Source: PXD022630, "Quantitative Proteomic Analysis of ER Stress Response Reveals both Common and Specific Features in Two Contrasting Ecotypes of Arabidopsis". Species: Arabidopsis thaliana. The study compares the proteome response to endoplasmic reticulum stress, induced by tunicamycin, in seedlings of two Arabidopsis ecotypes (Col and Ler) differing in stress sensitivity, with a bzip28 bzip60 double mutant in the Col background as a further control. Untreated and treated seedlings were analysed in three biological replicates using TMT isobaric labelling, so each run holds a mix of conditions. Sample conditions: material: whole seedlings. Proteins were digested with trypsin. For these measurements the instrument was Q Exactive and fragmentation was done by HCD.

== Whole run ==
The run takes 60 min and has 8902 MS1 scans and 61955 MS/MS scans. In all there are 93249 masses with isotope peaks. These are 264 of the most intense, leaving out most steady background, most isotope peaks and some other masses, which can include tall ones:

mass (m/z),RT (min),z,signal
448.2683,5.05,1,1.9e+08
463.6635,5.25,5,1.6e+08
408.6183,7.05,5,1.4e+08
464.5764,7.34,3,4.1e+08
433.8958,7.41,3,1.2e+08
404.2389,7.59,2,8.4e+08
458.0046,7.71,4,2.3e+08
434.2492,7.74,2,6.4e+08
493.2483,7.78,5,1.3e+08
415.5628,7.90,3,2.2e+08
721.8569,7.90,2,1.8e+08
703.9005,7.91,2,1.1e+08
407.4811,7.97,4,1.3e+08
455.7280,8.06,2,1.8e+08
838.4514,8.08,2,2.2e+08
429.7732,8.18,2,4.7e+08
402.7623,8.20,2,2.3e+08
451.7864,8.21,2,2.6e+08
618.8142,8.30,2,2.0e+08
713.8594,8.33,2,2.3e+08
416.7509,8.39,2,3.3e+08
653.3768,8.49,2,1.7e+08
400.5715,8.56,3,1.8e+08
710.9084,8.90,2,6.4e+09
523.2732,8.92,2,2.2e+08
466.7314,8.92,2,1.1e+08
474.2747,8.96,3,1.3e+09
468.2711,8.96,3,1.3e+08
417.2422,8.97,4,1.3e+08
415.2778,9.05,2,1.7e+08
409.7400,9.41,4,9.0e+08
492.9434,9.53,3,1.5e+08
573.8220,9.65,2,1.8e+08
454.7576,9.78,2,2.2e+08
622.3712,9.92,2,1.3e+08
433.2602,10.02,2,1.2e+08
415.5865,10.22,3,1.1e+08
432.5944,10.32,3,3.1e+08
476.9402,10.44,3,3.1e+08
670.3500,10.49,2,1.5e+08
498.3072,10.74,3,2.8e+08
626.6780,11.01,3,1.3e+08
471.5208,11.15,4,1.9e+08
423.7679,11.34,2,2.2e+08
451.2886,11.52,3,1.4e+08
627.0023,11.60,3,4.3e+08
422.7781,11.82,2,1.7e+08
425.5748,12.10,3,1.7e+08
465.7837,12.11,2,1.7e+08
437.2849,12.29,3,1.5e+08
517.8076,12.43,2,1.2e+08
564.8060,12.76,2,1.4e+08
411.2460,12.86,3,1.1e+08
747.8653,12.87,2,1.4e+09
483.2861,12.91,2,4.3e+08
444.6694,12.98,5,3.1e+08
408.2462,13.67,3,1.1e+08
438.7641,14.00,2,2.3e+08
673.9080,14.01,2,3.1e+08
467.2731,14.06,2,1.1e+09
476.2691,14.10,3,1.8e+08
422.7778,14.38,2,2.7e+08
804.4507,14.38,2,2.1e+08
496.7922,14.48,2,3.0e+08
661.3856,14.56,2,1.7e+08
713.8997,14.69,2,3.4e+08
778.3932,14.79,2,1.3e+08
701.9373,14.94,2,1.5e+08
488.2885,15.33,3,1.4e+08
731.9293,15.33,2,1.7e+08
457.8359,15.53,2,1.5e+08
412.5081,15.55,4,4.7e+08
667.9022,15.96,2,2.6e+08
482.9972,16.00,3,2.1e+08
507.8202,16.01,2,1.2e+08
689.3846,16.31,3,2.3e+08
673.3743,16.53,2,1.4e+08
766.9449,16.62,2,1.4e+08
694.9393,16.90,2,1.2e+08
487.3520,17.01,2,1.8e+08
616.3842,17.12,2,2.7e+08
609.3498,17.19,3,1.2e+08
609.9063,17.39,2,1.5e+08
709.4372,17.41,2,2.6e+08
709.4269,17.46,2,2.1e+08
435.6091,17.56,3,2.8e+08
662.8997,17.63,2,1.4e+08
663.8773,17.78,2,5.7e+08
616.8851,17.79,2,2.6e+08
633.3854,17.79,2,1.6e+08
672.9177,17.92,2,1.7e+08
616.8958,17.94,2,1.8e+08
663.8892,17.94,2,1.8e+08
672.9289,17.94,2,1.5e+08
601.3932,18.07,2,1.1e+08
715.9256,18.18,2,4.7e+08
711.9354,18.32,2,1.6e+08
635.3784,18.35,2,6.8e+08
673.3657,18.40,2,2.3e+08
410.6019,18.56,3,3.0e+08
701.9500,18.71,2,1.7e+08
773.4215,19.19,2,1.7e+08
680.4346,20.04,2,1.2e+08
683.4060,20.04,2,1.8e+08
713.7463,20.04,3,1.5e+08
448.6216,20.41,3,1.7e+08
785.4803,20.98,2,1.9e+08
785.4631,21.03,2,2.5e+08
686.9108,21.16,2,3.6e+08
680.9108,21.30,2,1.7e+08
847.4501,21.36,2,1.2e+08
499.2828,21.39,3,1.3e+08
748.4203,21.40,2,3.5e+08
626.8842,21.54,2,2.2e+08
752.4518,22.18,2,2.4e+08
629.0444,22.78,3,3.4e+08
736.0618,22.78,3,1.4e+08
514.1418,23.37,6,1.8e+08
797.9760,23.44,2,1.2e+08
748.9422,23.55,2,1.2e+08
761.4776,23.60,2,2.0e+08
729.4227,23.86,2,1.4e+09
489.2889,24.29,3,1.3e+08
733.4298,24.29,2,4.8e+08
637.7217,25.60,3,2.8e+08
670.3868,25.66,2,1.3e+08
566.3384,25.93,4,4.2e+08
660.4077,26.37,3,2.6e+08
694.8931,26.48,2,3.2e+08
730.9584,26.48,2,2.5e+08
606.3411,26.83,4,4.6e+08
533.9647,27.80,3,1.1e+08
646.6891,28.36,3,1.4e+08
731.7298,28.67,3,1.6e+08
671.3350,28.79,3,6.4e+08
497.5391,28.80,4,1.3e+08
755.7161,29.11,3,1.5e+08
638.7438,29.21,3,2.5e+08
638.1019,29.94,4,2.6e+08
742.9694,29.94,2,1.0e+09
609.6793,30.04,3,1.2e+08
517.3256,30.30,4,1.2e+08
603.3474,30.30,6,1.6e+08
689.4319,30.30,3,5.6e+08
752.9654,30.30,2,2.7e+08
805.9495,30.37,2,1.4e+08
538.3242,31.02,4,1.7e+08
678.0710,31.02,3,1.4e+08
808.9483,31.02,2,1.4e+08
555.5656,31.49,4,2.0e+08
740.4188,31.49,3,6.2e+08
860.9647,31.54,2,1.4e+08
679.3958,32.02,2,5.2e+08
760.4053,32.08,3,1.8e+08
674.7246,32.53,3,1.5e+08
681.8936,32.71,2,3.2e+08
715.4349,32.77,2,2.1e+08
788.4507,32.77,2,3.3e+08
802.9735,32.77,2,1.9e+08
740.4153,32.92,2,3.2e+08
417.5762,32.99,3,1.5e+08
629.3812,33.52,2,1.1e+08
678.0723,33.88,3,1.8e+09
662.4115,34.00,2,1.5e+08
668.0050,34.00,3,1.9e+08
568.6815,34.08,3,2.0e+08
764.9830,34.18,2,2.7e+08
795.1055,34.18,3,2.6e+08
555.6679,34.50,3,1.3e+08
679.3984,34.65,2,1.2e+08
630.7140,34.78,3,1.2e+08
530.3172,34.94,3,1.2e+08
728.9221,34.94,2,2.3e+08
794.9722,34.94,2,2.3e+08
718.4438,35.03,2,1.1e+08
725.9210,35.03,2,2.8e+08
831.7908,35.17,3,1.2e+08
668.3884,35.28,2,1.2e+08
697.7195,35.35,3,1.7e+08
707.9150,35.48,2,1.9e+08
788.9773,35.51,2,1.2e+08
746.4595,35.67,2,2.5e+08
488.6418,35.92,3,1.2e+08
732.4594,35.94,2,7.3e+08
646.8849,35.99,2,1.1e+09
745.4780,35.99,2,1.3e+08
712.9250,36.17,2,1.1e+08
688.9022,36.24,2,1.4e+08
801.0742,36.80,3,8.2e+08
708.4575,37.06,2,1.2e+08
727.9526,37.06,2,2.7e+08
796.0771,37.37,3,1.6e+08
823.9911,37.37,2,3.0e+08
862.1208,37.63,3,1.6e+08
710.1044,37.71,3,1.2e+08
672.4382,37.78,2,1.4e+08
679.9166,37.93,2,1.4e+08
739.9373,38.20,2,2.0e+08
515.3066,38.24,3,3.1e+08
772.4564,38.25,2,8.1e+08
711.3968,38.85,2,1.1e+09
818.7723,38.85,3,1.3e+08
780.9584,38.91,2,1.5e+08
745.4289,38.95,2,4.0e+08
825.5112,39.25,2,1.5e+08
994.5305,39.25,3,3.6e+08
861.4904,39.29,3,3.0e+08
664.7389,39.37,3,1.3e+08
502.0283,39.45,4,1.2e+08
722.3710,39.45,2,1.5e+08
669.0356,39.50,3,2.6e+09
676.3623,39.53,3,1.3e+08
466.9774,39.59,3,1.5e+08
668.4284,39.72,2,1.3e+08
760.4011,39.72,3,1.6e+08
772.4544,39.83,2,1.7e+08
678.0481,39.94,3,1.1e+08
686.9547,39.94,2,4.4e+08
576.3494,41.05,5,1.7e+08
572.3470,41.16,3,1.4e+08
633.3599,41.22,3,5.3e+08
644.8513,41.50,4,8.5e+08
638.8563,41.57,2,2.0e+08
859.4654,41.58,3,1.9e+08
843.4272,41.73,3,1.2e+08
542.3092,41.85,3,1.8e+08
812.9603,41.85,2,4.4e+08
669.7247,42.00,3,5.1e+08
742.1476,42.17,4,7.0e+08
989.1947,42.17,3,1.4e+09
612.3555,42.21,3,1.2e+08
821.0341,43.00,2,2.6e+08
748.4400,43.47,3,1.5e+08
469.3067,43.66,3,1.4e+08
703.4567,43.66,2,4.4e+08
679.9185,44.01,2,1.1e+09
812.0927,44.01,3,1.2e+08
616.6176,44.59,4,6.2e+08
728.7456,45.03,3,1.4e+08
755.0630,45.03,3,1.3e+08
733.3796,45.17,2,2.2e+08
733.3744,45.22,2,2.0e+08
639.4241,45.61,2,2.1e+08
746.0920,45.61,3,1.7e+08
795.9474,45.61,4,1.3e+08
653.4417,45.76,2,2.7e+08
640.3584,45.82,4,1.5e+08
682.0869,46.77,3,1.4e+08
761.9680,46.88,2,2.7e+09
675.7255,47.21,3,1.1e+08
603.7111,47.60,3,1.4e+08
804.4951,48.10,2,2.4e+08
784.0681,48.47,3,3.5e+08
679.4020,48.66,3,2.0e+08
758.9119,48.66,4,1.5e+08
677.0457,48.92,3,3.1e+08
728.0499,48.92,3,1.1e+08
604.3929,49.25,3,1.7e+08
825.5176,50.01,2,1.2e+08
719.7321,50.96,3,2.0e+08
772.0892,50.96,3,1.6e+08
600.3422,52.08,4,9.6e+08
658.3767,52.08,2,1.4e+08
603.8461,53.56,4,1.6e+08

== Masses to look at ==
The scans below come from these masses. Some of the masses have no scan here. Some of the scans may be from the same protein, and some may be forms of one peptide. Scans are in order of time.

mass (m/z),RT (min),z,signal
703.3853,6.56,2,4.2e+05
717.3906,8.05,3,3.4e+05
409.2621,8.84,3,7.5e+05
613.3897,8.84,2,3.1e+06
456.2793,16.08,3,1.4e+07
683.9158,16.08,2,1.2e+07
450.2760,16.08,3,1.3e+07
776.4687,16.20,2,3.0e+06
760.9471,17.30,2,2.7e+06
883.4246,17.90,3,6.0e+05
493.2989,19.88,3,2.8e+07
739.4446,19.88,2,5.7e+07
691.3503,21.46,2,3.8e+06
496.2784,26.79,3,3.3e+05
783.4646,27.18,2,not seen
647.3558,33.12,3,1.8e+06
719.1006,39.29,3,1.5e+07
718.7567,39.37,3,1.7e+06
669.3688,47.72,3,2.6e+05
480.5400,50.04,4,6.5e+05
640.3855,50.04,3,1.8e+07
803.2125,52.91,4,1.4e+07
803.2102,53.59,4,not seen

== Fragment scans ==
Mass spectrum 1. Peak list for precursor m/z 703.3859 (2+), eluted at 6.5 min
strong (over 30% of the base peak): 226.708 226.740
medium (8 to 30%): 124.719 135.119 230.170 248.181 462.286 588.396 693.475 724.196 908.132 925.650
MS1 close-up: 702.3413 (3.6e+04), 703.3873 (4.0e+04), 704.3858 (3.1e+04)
Peak identities: no assignments
Leading candidate: unassigned

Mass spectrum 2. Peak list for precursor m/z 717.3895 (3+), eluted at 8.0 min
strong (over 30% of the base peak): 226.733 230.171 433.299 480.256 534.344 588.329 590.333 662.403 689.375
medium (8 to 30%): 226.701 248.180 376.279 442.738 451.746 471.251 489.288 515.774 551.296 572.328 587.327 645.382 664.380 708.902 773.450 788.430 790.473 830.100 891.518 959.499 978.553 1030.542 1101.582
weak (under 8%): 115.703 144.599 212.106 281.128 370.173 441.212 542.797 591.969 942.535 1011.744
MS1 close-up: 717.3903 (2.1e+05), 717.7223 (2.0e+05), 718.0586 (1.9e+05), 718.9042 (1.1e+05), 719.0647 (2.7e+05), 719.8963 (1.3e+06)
Peak identities: y1 at 376.28; y2 at 433.30; y3 at 534.34; y4 at 662.40; y5 at 790.47; y6 at 891.52; y7 at 978.55; b3 at 489.29; b4 at 590.33; b6 at 788.43; b9 at 959.50; b10 at 1030.54; b11 at 1101.58; y4-NH3 at 645.38; y5-NH3 at 773.45; y10-H2O^2 at 587.33; b4-H2O at 572.33; internal PTGGG at 370.17; internal PTGGGA at 441.21; intact tag at 230.17
Leading candidate: [TMT6plex]-TASTPTGGGAAASTQQTGK[TMT6plex]
Confidence in the match: fairly confident
Next best: none close
Protein: Zinc finger CCCH domain-containing protein 16 (CG1, Q9FWS3)

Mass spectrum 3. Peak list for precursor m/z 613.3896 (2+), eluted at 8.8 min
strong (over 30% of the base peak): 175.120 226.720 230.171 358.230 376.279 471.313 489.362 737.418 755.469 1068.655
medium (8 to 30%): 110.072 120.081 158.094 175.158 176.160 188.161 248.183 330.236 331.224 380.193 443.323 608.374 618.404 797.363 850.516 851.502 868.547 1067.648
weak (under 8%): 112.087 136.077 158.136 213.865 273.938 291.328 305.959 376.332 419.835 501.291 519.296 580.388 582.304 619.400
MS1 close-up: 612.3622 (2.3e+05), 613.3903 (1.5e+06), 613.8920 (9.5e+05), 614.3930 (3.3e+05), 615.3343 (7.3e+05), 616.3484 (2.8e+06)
Peak identities: y1 at 376.28; y2 at 489.36; y3 at 618.40; y4 at 755.47; y5 at 868.55; b2 at 358.23; b3 at 471.31; b4 at 608.37; b5 at 737.42; a2 at 330.24; a3 at 443.32; internal LHE at 380.19; H immonium at 110.07; intact tag at 230.17; y3 13C at 619.40
Leading candidate: [TMT6plex]-GALHELK[TMT6plex]
Confidence in the match: fairly confident
Next best: none close
Protein: hypothetical protein (AT9943_LOCUS1135, A0A7G2DV54)

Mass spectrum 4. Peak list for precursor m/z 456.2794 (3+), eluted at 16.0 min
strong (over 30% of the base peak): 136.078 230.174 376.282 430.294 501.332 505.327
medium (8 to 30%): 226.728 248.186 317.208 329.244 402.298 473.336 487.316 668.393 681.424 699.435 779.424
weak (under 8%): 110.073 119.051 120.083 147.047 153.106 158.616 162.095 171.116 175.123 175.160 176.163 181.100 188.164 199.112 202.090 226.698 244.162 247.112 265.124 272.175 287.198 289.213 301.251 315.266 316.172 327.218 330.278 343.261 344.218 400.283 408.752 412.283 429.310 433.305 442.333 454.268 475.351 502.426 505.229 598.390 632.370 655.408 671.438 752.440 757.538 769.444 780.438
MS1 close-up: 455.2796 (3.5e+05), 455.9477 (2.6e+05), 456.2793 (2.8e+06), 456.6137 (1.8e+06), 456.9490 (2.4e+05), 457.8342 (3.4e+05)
Peak identities: y1 at 376.28; y2 at 505.33; y3 at 668.39; y4 at 769.44; b1 at 317.21; b2 at 430.29; b3 at 501.33; b4 at 598.39; b5 at 699.44; y2-H2O at 487.32; y2-H2O^2 at 244.16; b2-H2O at 412.28; b5-H2O at 681.42; a1 at 289.21; a2 at 402.30; a3 at 473.34; a5 at 671.44; internal PT-CO at 171.12; internal PT-H2O at 181.10; internal PT at 199.11; internal TY-H2O at 247.11; internal TY at 265.12; Y immonium at 136.08; intact tag at 230.17
Leading candidate: [TMT6plex]-SLAPTYEK[TMT6plex]
Confidence in the match: confident
Next best: none close
Protein: Protein disulfide-isomerase like 2-1 (PDIL2-1, O22263)

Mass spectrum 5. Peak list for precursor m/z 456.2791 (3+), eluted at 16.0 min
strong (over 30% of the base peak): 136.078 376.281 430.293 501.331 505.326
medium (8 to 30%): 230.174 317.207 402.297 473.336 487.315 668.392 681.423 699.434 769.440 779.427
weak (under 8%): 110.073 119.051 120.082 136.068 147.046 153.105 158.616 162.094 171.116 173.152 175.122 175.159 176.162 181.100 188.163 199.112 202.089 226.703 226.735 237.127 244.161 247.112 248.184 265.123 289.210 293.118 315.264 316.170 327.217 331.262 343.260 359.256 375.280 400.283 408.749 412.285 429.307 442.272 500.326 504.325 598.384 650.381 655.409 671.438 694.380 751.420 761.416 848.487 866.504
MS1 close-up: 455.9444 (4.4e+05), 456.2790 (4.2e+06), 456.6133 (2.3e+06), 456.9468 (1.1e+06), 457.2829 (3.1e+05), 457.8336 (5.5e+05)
The same precursor as scan 4 and at about the same time. The peaks in common include that scan's b2, b3, b4, b5, y1, y2, y3 and y4.
Peak identities: y1 at 376.28; y2 at 505.33; y3 at 668.39; y4 at 769.44; b1 at 317.21; b2 at 430.29; b3 at 501.33; b4 at 598.38; b5 at 699.43; y1-NH3 at 359.26; y2-H2O at 487.32; y2-H2O^2 at 244.16; y3-H2O at 650.38; y4-H2O at 751.42; y5-H2O at 848.49; b2-H2O at 412.29; b5-H2O at 681.42; a1 at 289.21; a2 at 402.30; a3 at 473.34; a5 at 671.44; internal PT-CO at 171.12; internal PT-H2O at 181.10; internal PT at 199.11; internal TY-CO at 237.13; internal TY-H2O at 247.11; internal TY at 265.12; internal YE at 293.12; Y immonium at 136.08; intact tag at 230.17
Leading candidate: [TMT6plex]-SLAPTYEK[TMT6plex]
Confidence in the match: confident
Next best: none close
Protein: Protein disulfide-isomerase like 2-1 (PDIL2-1, O22263)

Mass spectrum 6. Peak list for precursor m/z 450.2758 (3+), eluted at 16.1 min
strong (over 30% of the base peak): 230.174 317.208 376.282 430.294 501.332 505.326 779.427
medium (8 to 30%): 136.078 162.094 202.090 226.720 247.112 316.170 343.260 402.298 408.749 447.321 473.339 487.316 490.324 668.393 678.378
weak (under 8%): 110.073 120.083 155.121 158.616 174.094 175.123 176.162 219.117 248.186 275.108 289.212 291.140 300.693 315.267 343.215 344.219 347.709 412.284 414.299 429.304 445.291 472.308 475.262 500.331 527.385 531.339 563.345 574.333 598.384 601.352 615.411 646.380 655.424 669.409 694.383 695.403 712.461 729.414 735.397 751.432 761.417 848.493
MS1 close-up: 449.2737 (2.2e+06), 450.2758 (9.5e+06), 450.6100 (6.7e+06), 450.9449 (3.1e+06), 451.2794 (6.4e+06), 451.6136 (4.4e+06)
Relative to scan 5, the neutral mass is about 18.01 Da lighter. Recurring here: scan 5's b1, b2, b3, b4, y1, y2 and y3. Shifted by that mass: scan 5's y4 to 751.43.
Peak identities: y1 at 376.28; y2 at 505.33; y3 at 668.39; y4 at 751.43; y5 at 848.49; b1 at 317.21; b2 at 430.29; b3 at 501.33; b4 at 598.38; y2-H2O at 487.32; b2-H2O at 412.28; a1 at 289.21; a2 at 402.30; a3 at 473.34; internal T[Dehydrated]Y-CO at 219.12; internal T[Dehydrated]Y at 247.11; Y immonium at 136.08; intact tag at 230.17
Leading candidate: [TMT6plex]-SLAPT[Dehydrated]YEK[TMT6plex]
Confidence in the match: fairly confident
Next best: none close
Protein: Protein disulfide-isomerase like 2-1 (PDIL2-1, O22263)

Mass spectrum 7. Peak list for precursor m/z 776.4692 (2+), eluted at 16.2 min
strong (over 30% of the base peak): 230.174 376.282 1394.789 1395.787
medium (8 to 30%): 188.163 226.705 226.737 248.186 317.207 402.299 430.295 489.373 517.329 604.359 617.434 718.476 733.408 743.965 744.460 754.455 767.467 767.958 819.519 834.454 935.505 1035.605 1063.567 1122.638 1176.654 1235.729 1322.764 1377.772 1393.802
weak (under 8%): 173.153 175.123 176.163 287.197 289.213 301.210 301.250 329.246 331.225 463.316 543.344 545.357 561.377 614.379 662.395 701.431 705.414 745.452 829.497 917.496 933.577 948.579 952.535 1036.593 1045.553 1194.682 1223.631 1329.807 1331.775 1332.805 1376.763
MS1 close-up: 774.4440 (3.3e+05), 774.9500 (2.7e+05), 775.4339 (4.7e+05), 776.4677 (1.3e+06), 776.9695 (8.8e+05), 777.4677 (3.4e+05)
Peak identities: y1 at 376.28; y2 at 489.37; y3 at 617.43; y4 at 718.48; y5 at 819.52; y6 at 948.58; y7 at 1035.61; y8 at 1122.64; y9 at 1235.73; b1 at 317.21; b2 at 430.30; b3 at 517.33; b4 at 604.36; b5 at 733.41; b6 at 834.45; b7 at 935.51; b8 at 1063.57; b9 at 1176.65; b7-H2O at 917.50; b8-H2O at 1045.55; a1 at 289.21; a2 at 402.30; a5 at 705.41; precursor-H2O^2 at 767.47; precursor-NH3^2 at 767.96; intact tag at 230.17; y7 13C at 1036.59
Leading candidate: [TMT6plex]-SLSSETTQLK[TMT6plex]
Confidence in the match: confident
Next best: none close
Protein: CBS domain-containing protein CBSCBSPB3 (CBSCBSPB3, Q9LF97)

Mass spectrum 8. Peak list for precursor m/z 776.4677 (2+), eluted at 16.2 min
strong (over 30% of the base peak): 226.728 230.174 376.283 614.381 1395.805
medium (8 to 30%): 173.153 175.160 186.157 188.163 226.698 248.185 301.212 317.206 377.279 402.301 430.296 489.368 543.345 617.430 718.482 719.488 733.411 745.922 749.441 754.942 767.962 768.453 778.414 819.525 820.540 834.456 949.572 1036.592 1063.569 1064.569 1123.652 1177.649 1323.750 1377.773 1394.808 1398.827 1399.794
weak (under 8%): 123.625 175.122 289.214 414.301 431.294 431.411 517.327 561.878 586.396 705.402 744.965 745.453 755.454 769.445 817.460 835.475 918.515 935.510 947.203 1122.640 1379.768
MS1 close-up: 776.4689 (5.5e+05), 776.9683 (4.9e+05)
Same precursor as scan 7 and at about the same time. Shared peaks include that scan's b7, b8, y1, y2, y3, y4, y5 and y8.
Peak identities: y1 at 376.28; y2 at 489.37; y3 at 617.43; y4 at 718.48; y5 at 819.53; y8 at 1122.64; b1 at 317.21; b2 at 430.30; b3 at 517.33; b5 at 733.41; b6 at 834.46; b7 at 935.51; b8 at 1063.57; a1 at 289.21; a2 at 402.30; a5 at 705.40; precursor-NH3^2 at 767.96; intact tag at 230.17; y1 13C at 377.28; b2 13C at 431.29; precursor-NH3^2 13C at 768.45; y5 13C at 820.54
Leading candidate: [TMT6plex]-SLSSETTQLK[TMT6plex]
Confidence in the match: confident
Next best: none close
Protein: CBS domain-containing protein CBSCBSPB3 (CBSCBSPB3, Q9LF97)

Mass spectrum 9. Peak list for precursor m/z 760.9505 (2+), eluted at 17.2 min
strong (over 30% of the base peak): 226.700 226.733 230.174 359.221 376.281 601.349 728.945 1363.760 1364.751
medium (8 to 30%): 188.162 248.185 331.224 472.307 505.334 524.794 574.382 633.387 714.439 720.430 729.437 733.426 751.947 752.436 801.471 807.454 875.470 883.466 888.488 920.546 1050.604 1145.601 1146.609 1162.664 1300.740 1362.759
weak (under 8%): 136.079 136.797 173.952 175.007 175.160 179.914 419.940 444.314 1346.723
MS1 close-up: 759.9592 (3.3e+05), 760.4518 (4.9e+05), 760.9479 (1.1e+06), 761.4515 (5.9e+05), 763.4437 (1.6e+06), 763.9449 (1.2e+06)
Peak identities: y1 at 376.28; y2 at 505.33; y3 at 633.39; y4 at 720.43; y5 at 807.45; y6 at 920.55; y8 at 1162.66; b1 at 359.22; b2 at 472.31; b3 at 601.35; b4 at 714.44; b5 at 801.47; b6 at 888.49; b8 at 1145.60; a1 at 331.22; a2 at 444.31; precursor-H2O^2 at 751.95; precursor-NH3^2 at 752.44; intact tag at 230.17; b8 13C at 1146.61
Leading candidate: [TMT6plex]-ELELSSQEK[TMT6plex]
Confidence in the match: confident
Next best: none close
Protein: Probable ubiquitin conjugation factor E4 (PUB1, Q9LF41)

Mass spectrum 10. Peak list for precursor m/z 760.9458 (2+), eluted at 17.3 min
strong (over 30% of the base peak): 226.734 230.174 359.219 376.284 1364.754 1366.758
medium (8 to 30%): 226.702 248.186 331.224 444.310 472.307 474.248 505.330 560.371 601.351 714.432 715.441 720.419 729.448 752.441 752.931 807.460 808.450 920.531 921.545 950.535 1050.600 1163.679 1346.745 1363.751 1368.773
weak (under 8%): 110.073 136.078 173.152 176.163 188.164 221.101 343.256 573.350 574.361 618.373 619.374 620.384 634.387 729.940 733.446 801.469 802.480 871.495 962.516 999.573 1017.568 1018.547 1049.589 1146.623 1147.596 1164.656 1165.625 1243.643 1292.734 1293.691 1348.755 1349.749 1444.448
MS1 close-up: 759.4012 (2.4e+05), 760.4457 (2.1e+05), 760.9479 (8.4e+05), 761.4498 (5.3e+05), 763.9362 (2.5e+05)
Same precursor as scan 9 and at about the same time. Shared peaks include scan 9's b3, b4, b5, y1, y2, y4, y5 and y6.
Peak identities: y1 at 376.28; y2 at 505.33; y4 at 720.42; y5 at 807.46; y6 at 920.53; y7 at 1049.59; b1 at 359.22; b2 at 472.31; b3 at 601.35; b4 at 714.43; b5 at 801.47; a1 at 331.22; a2 at 444.31; a3 at 573.35; precursor-NH3^2 at 752.44; intact tag at 230.17; precursor-NH3^2 13C at 752.93; y7 13C at 1050.60
Leading candidate: [TMT6plex]-ELELSSQEK[TMT6plex]
Confidence in the match: confident
Next best: none close
Protein: Probable ubiquitin conjugation factor E4 (PUB1, Q9LF41)

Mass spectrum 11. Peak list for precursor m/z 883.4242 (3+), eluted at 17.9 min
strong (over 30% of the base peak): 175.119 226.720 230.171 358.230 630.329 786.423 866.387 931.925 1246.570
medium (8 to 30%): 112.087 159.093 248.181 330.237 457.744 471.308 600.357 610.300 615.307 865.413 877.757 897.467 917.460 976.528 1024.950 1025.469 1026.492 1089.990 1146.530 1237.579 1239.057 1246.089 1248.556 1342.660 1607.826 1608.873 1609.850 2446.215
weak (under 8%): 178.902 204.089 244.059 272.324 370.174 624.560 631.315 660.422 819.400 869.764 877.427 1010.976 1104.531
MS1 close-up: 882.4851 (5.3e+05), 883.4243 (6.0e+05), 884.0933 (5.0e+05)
Peak identities: y1 at 175.12; y5 at 630.33; y7^2 at 457.74; y9^2 at 615.31; y15^2 at 931.93; y17^2 at 1024.95; b1 at 358.23; b2 at 471.31; b3 at 600.36; b5 at 786.42; b6 at 917.46; b19^2 at 1237.58; y7-NH3 at 897.47; y8-NH3 at 1026.49; a1 at 330.24; precursor-H2O^3 at 877.43; precursor-NH3^3 at 877.76; R-NH3 immonium at 112.09; W immonium at 159.09; intact tag at 230.17; y17^2 13C at 1025.47
Leading candidate: [TMT6plex]-QIEADMSNTAEWEQRPTQER
Confidence in the match: fairly confident
Next best: none close
Protein: Probable ubiquitin conjugation factor E4 (PUB1, Q9LF41)

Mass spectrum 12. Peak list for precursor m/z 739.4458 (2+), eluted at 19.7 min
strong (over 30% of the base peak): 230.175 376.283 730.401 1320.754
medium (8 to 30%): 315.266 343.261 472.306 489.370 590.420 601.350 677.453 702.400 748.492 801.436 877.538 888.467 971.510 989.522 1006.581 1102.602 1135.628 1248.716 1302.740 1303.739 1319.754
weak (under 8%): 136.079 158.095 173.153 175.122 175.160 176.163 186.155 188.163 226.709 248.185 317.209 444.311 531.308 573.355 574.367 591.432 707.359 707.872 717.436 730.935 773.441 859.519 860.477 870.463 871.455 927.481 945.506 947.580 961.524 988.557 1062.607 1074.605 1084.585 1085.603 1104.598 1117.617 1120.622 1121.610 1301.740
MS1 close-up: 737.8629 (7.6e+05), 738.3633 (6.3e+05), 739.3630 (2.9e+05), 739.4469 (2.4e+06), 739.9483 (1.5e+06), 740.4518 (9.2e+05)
Peak identities: y1 at 376.28; y2 at 489.37; y3 at 590.42; y4 at 677.45; y5 at 748.49; y6 at 877.54; y7 at 1006.58; y8 at 1135.63; b1 at 343.26; b2 at 472.31; b3 at 601.35; b4 at 730.40; b5 at 801.44; b6 at 888.47; b7 at 989.52; b8 at 1102.60; y6-H2O at 859.52; y8-H2O at 1117.62; b6-H2O at 870.46; b7-H2O at 971.51; b8-H2O at 1084.59; a1 at 315.27; a2 at 444.31; a3 at 573.36; a4 at 702.40; a5 at 773.44; a6 at 860.48; a7 at 961.52; a8 at 1074.61; precursor-NH3^2 at 730.94; intact tag at 230.18; a3 13C at 574.37; y3 13C at 591.43; b6-H2O 13C at 871.46; b8-H2O 13C at 1085.60
Leading candidate: [TMT6plex]-IEEEASTLK[TMT6plex]
Confidence in the match: confident
Next best: none close
Protein: Protein disulfide-isomerase like 2-1 (PDIL2-1, O22263)

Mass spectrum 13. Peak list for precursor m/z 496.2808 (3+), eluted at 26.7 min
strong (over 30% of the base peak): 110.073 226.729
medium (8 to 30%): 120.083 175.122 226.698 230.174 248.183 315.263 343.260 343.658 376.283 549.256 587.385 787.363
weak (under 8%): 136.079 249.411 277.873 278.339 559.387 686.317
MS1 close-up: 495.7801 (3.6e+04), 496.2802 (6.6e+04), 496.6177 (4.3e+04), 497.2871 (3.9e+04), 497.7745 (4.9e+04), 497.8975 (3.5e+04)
Peak identities: y1 at 175.12; y4 at 549.26; y5 at 686.32; y5^2 at 343.66; y6 at 787.36; b1 at 343.26; b3 at 587.39; a1 at 315.26; a3 at 559.39; H immonium at 110.07; F immonium at 120.08; intact tag at 230.17
Leading candidate: [TMT6plex]-IPFITHEMNR
Confidence in the match: confident
Next best: none close
Protein: F16N3.15 (F16N3.15, Q9SX88)

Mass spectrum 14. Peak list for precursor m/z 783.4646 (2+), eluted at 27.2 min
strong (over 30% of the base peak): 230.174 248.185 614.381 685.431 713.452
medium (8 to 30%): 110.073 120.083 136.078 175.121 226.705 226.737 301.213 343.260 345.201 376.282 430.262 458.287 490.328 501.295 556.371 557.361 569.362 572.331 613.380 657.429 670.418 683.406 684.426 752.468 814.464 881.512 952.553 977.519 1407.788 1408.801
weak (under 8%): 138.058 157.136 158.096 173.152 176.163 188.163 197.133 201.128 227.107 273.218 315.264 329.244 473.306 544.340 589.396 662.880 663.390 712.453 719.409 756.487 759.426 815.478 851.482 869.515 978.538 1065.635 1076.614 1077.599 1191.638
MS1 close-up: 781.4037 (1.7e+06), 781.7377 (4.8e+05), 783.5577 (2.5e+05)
Peak identities: y1 at 376.28; y2 at 490.33; y3 at 589.40; y4 at 752.47; y5 at 881.51; y6 at 952.55; y7 at 1065.64; b1 at 301.21; b2 at 430.26; b3 at 501.30; b4 at 614.38; b5 at 685.43; b6 at 814.46; b7 at 977.52; b8 at 1076.61; a1 at 273.22; a3 at 473.31; a5 at 657.43; Y immonium at 136.08; intact tag at 230.17; b6 13C at 815.48; b7 13C at 978.54; b8 13C at 1077.60
Leading candidate: [TMT6plex]-AEALAEYVNK[TMT6plex]
Confidence in the match: confident
Next best: none close
Protein: Protein disulfide-isomerase like 2-1 (PDIL2-1, O22263)

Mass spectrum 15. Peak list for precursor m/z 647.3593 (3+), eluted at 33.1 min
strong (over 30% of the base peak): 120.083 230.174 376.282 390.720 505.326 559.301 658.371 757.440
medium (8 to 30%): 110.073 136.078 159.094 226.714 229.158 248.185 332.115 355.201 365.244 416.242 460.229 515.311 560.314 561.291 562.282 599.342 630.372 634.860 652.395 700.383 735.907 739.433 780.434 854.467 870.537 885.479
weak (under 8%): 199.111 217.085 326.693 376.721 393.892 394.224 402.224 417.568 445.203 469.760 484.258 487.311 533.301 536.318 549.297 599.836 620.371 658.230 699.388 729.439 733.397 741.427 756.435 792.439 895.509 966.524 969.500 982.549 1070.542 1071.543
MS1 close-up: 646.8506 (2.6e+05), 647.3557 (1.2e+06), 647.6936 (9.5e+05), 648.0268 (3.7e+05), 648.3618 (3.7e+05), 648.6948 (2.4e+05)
Peak identities: y1 at 376.28; y2 at 505.33; y3 at 652.40; y4 at 739.43; y5 at 854.47; y6 at 969.50; y7 at 1070.54; b2 at 460.23; b3 at 559.30; b4 at 658.37; b5 at 757.44; b6 at 870.54; y2-H2O at 487.31; a4 at 630.37; a5 at 729.44; internal TD at 217.09; internal TDD at 332.12; internal LTDD at 445.20; F immonium at 120.08; intact tag at 230.17; b3 13C at 560.31; y7 13C at 1071.54
Leading candidate: [TMT6plex]-DDVVVLTDDSFEK[TMT6plex]
Confidence in the match: confident
Next best: none close
Protein: Protein disulfide-isomerase like 2-1 (PDIL2-1, O22263)

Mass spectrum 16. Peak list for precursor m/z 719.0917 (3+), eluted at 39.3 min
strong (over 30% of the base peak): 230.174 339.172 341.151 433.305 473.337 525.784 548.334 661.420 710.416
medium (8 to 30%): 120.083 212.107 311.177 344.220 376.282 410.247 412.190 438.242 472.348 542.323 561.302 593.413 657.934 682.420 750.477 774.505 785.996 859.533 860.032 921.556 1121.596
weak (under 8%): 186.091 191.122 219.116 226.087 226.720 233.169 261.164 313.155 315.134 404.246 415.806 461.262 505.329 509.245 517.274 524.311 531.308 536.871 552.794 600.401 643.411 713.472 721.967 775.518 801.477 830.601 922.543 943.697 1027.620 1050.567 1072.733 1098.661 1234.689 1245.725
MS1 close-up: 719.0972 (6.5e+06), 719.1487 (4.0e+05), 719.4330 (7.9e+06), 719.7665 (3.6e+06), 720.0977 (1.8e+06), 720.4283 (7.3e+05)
Peak identities: y1 at 376.28; y2 at 433.31; y3 at 548.33; y4 at 661.42; y5 at 774.51; b1 at 344.22; b3 at 542.32; b5 at 710.42; b8 at 1050.57; b9 at 1121.60; b10 at 1234.69; y3-NH3 at 531.31; y4-H2O at 643.41; b3-H2O at 524.31; a5 at 682.42; internal NEA at 315.13; internal PNE at 341.15; internal APNE at 412.19; internal PAPNE at 509.25; F immonium at 120.08; intact tag at 230.17; y5 13C at 775.52
Leading candidate: [TMT6plex]-NPTPAPNEALFLLN[Deamidated]GK[TMT6plex]
Confidence in the match: confident
Next best: none close
Protein: Probable plastid-lipid-associated protein 1, chloroplastic (PAP1, O81439)

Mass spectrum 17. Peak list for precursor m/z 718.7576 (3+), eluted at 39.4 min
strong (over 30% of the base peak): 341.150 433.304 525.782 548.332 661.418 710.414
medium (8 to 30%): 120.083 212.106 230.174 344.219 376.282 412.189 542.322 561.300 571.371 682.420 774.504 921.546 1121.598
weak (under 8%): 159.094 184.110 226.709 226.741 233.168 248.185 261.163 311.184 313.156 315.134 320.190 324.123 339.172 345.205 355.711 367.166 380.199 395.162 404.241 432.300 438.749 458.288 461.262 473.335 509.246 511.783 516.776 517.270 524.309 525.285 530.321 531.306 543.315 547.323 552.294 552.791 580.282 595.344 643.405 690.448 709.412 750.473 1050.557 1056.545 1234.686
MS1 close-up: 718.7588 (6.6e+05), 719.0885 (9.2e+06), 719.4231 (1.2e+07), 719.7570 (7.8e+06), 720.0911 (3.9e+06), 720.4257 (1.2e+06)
Against scan 16, the neutral mass is about 1.00 Da lighter. Shared peaks include that scan's b1, b3, b5, b8, b9, b10, y1 and y2.
Peak identities: y1 at 376.28; y2 at 433.30; b1 at 344.22; b3 at 542.32; b5 at 710.41; b8 at 1050.56; b9 at 1121.60; b10 at 1234.69; y3-NH3 at 530.32; y4-NH3 at 643.41; b3-H2O at 524.31; a5 at 682.42; internal NEA at 315.13; internal PNE at 341.15; internal PAPN at 380.20; internal APNE at 412.19; internal PAPNE at 509.25; internal PAPNEA at 580.28; F immonium at 120.08; intact tag at 230.17
Leading candidate: [TMT6plex]-NPTPAPNEALFLLNGK[TMT6plex]
Confidence in the match: confident
Next best: none close
Protein: Probable plastid-lipid-associated protein 1, chloroplastic (PAP1, O81439)

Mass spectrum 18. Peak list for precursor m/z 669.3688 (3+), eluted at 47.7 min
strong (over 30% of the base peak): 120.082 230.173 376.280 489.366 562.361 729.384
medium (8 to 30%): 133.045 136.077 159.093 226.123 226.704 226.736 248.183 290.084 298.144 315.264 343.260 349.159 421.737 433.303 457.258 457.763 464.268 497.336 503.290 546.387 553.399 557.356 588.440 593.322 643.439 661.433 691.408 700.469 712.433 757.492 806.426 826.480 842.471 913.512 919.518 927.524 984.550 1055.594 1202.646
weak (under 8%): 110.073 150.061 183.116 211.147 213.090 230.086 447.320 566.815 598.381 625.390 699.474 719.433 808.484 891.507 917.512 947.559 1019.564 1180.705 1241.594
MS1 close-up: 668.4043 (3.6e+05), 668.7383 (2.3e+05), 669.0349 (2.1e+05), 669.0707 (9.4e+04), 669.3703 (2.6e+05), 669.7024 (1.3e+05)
Peak identities: y1 at 376.28; y2 at 562.36; y3 at 661.43; b2 at 503.29; b4 at 729.38; b5 at 842.47; b6 at 913.51; b7 at 984.55; b8 at 1055.59; C(cam) immonium at 133.05; W immonium at 159.09; intact tag at 230.17
Leading candidate: [TMT6plex]-WSPELAAAC[Carbamidomethyl]EVWK[TMT6plex] as its M+1 isotope
Confidence in the match: fairly confident
Next best: none close
Protein: Ribulose bisphosphate carboxylase large chain (rbcL, O03042)

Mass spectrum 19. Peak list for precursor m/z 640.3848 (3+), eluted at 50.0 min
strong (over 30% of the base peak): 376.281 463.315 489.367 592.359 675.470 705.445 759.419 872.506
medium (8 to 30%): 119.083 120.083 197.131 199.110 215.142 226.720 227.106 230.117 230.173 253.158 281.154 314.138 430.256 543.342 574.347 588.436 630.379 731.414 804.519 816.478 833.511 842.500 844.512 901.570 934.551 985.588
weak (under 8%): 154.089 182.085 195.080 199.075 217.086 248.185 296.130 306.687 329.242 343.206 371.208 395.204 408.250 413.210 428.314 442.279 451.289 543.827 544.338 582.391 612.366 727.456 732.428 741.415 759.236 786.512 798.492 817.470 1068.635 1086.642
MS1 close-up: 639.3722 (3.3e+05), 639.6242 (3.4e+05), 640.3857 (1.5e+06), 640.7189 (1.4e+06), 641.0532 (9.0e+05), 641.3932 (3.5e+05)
Peak identities: y1 at 376.28; y2 at 463.32; y3 at 592.36; y4 at 705.45; y5 at 833.51; y6 at 934.55; b2 at 430.26; b3 at 543.34; b4 at 630.38; b5 at 759.42; b6 at 872.51; b7 at 985.59; b8 at 1086.64; y3-H2O at 574.35; y5-NH3 at 816.48; y5-H2O^2 at 408.25; b4-H2O at 612.37; b5-H2O at 741.42; b8-H2O at 1068.64; a5 at 731.41; a6 at 844.51; internal IT-H2O at 197.13; internal SE-H2O at 199.08; internal IT at 215.14; internal SE at 217.09; internal TQ at 230.12; internal ITQ at 343.21; intact tag at 230.17; b3 13C at 544.34; a5 13C at 732.43; y5-NH3 13C at 817.47
Leading candidate: [TMT6plex]-AEISELITQLESK[TMT6plex]
Confidence in the match: confident
Next best: none close
Protein: Probable plastid-lipid-associated protein 1, chloroplastic (PAP1, O81439)

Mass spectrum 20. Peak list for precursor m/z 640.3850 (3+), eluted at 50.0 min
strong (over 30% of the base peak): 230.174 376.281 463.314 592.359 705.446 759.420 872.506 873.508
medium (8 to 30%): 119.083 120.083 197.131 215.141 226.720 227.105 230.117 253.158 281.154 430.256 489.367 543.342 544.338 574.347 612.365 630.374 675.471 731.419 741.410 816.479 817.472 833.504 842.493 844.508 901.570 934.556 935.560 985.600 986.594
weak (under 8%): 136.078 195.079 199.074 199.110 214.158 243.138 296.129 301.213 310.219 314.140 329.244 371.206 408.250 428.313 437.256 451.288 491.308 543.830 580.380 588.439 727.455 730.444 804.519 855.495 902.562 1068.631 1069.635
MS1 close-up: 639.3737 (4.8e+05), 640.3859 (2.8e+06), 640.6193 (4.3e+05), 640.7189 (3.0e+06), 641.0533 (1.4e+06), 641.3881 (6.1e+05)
The same precursor as scan 19 and at about the same time. Recurring here: scan 19's b6, b7, y1, y2, y3, y4, y5 and y6.
Peak identities: y1 at 376.28; y2 at 463.31; y3 at 592.36; y4 at 705.45; y5 at 833.50; y6 at 934.56; b1 at 301.21; b2 at 430.26; b3 at 543.34; b4 at 630.37; b5 at 759.42; b6 at 872.51; b7 at 985.60; y3-H2O at 574.35; y5-NH3 at 816.48; y5-H2O^2 at 408.25; b4-H2O at 612.37; b5-H2O at 741.41; b8-H2O at 1068.63; a5 at 731.42; a6 at 844.51; internal IT-H2O at 197.13; internal IT at 215.14; internal TQ at 230.12; internal EI at 243.14; intact tag at 230.17; b3 13C at 544.34; b6 13C at 873.51; y6 13C at 935.56; b8-H2O 13C at 1069.64
Leading candidate: [TMT6plex]-AEISELITQLESK[TMT6plex]
Confidence in the match: confident
Next best: none close
Protein: Probable plastid-lipid-associated protein 1, chloroplastic (PAP1, O81439)

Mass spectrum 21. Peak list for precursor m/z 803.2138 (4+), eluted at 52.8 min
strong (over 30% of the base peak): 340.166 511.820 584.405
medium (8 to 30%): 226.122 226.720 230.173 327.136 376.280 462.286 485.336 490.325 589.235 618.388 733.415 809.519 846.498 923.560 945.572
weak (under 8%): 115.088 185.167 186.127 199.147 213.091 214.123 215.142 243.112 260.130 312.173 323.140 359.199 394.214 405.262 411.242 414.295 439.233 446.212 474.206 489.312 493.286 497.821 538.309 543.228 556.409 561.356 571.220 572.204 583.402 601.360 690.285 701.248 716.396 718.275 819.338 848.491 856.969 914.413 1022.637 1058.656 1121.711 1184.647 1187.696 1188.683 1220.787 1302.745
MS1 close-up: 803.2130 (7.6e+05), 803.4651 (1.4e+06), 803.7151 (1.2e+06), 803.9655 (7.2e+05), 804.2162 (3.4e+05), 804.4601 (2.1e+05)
Peak identities: y1 at 376.28; y2 at 490.33; y3 at 618.39; y4 at 733.42; y5 at 846.50; y6 at 945.57; y7 at 1058.66; y8 at 1187.70; y9 at 1302.75; b2 at 414.30; b3 at 485.34; b4 at 584.41; b6 at 809.52; b7 at 923.56; b8 at 1022.64; b9 at 1121.71; b10 at 1220.79; y3-NH3 at 601.36; y4-NH3 at 716.40; a4 at 556.41; internal NV-CO at 186.13; internal VV at 199.15; internal PD at 213.09; internal NV at 214.12; internal LT at 215.14; internal PQ at 226.12; internal QN at 243.11; internal PDN at 327.14; internal PQN at 340.17; internal VPQN at 439.23; internal PDNF at 474.21; internal PQNVV at 538.31; internal PDNFD at 589.24; internal PDNFDE at 718.28; intact tag at 230.17; y8 13C at 1188.68
Leading candidate: [TMT6plex]-LAAVPQNVVVLTPDNFDEIVLDQNK[TMT6plex]
Confidence in the match: confident
Next best: none close
Protein: Protein disulfide-isomerase like 2-1 (PDIL2-1, O22263)

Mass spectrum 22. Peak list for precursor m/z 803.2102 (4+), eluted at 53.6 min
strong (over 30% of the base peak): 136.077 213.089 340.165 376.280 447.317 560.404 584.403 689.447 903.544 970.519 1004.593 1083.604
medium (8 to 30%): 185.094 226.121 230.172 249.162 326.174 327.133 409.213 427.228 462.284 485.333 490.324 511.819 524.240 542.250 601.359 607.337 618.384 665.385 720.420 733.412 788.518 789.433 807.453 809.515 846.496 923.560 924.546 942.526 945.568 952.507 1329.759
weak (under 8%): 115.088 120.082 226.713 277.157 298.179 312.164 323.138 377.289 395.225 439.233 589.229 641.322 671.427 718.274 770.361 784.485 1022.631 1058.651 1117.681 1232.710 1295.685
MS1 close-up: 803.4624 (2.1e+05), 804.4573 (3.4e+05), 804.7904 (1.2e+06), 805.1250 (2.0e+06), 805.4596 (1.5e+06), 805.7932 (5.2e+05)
The same precursor as scan 21. Shared peaks include that scan's b8, y1, y2, y3, y4, y5, y6 and y7.
Peak identities: y1 at 376.28; y2 at 490.32; y3 at 618.38; y4 at 733.41; y5 at 846.50; y6 at 945.57; y7 at 1058.65; b3 at 485.33; b4 at 584.40; b6 at 809.52; b7 at 923.56; b8 at 1022.63; y3-NH3 at 601.36; internal PDN at 327.13; internal PQN at 340.17; internal LTPD at 427.23; internal VPQN at 439.23; internal PDNFD at 589.23; internal PDNFDE at 718.27; F immonium at 120.08; intact tag at 230.17; y1 13C at 377.29
Leading candidate: [TMT6plex]-LAAVPQNVVVLTPDNFDEIVLDQNK[TMT6plex]
Confidence in the match: confident
Next best: none close
Protein: Protein disulfide-isomerase like 2-1 (PDIL2-1, O22263)

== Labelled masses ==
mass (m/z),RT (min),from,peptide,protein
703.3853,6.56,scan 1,unknown,-
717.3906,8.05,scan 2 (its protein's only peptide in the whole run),[TMT6plex]-TASTPTGGGAAASTQQTGK[TMT6plex],CG1 (rests on one peptide)
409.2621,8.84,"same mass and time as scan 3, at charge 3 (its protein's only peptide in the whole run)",[TMT6plex]-GALHELK[TMT6plex],hypothetical protein (A0A7G2DV54) (rests on one peptide)
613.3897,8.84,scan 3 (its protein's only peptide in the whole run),[TMT6plex]-GALHELK[TMT6plex],hypothetical protein (A0A7G2DV54) (rests on one peptide)
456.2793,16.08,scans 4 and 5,[TMT6plex]-SLAPTYEK[TMT6plex],PDIL2-1
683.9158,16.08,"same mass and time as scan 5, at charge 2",[TMT6plex]-SLAPTYEK[TMT6plex],PDIL2-1
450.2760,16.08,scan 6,[TMT6plex]-SLAPT[Dehydrated]YEK[TMT6plex],PDIL2-1
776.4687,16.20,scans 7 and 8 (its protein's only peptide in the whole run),[TMT6plex]-SLSSETTQLK[TMT6plex],CBSCBSPB3 (rests on one peptide)
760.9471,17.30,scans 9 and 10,[TMT6plex]-ELELSSQEK[TMT6plex],PUB1
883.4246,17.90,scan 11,[TMT6plex]-QIEADMSNTAEWEQRPTQER,PUB1
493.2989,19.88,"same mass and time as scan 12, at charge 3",[TMT6plex]-IEEEASTLK[TMT6plex],PDIL2-1
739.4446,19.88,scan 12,[TMT6plex]-IEEEASTLK[TMT6plex],PDIL2-1
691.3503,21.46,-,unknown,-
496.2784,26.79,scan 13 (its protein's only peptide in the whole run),[TMT6plex]-IPFITHEMNR,F16N3.15 (rests on one peptide)
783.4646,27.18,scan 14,[TMT6plex]-AEALAEYVNK[TMT6plex],PDIL2-1
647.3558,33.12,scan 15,[TMT6plex]-DDVVVLTDDSFEK[TMT6plex],PDIL2-1
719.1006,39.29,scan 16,[TMT6plex]-NPTPAPNEALFLLN[Deamidated]GK[TMT6plex],PAP1
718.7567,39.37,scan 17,[TMT6plex]-NPTPAPNEALFLLNGK[TMT6plex],PAP1
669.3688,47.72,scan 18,[TMT6plex]-WSPELAAAC[Carbamidomethyl]EVWK[TMT6plex] as its M+1 isotope,rbcL
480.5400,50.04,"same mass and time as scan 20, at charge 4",[TMT6plex]-AEISELITQLESK[TMT6plex],PAP1
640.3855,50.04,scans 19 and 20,[TMT6plex]-AEISELITQLESK[TMT6plex],PAP1
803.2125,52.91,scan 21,[TMT6plex]-LAAVPQNVVVLTPDNFDEIVLDQNK[TMT6plex],PDIL2-1
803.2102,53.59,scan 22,[TMT6plex]-LAAVPQNVVVLTPDNFDEIVLDQNK[TMT6plex],PDIL2-1

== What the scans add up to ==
- Scans 4, 5, 6, 12, 14, 15, 21 and 22: 5 peptides of Protein disulfide-isomerase like 2-1 (PDIL2-1, O22263). These scans cover residues 23-35, 119-128, 136-160, 176-183 and 291-299 of its 361 residues.
- Scans 9, 10 and 11: 2 peptides of Probable ubiquitin conjugation factor E4 (PUB1, Q9LF41). These scans cover residues 531-539 and 760-779 of its 1038 residues.
- Scans 16, 17, 19 and 20: 2 peptides of Probable plastid-lipid-associated protein 1, chloroplastic (PAP1, O81439). These scans cover residues 117-145 of its 318 residues.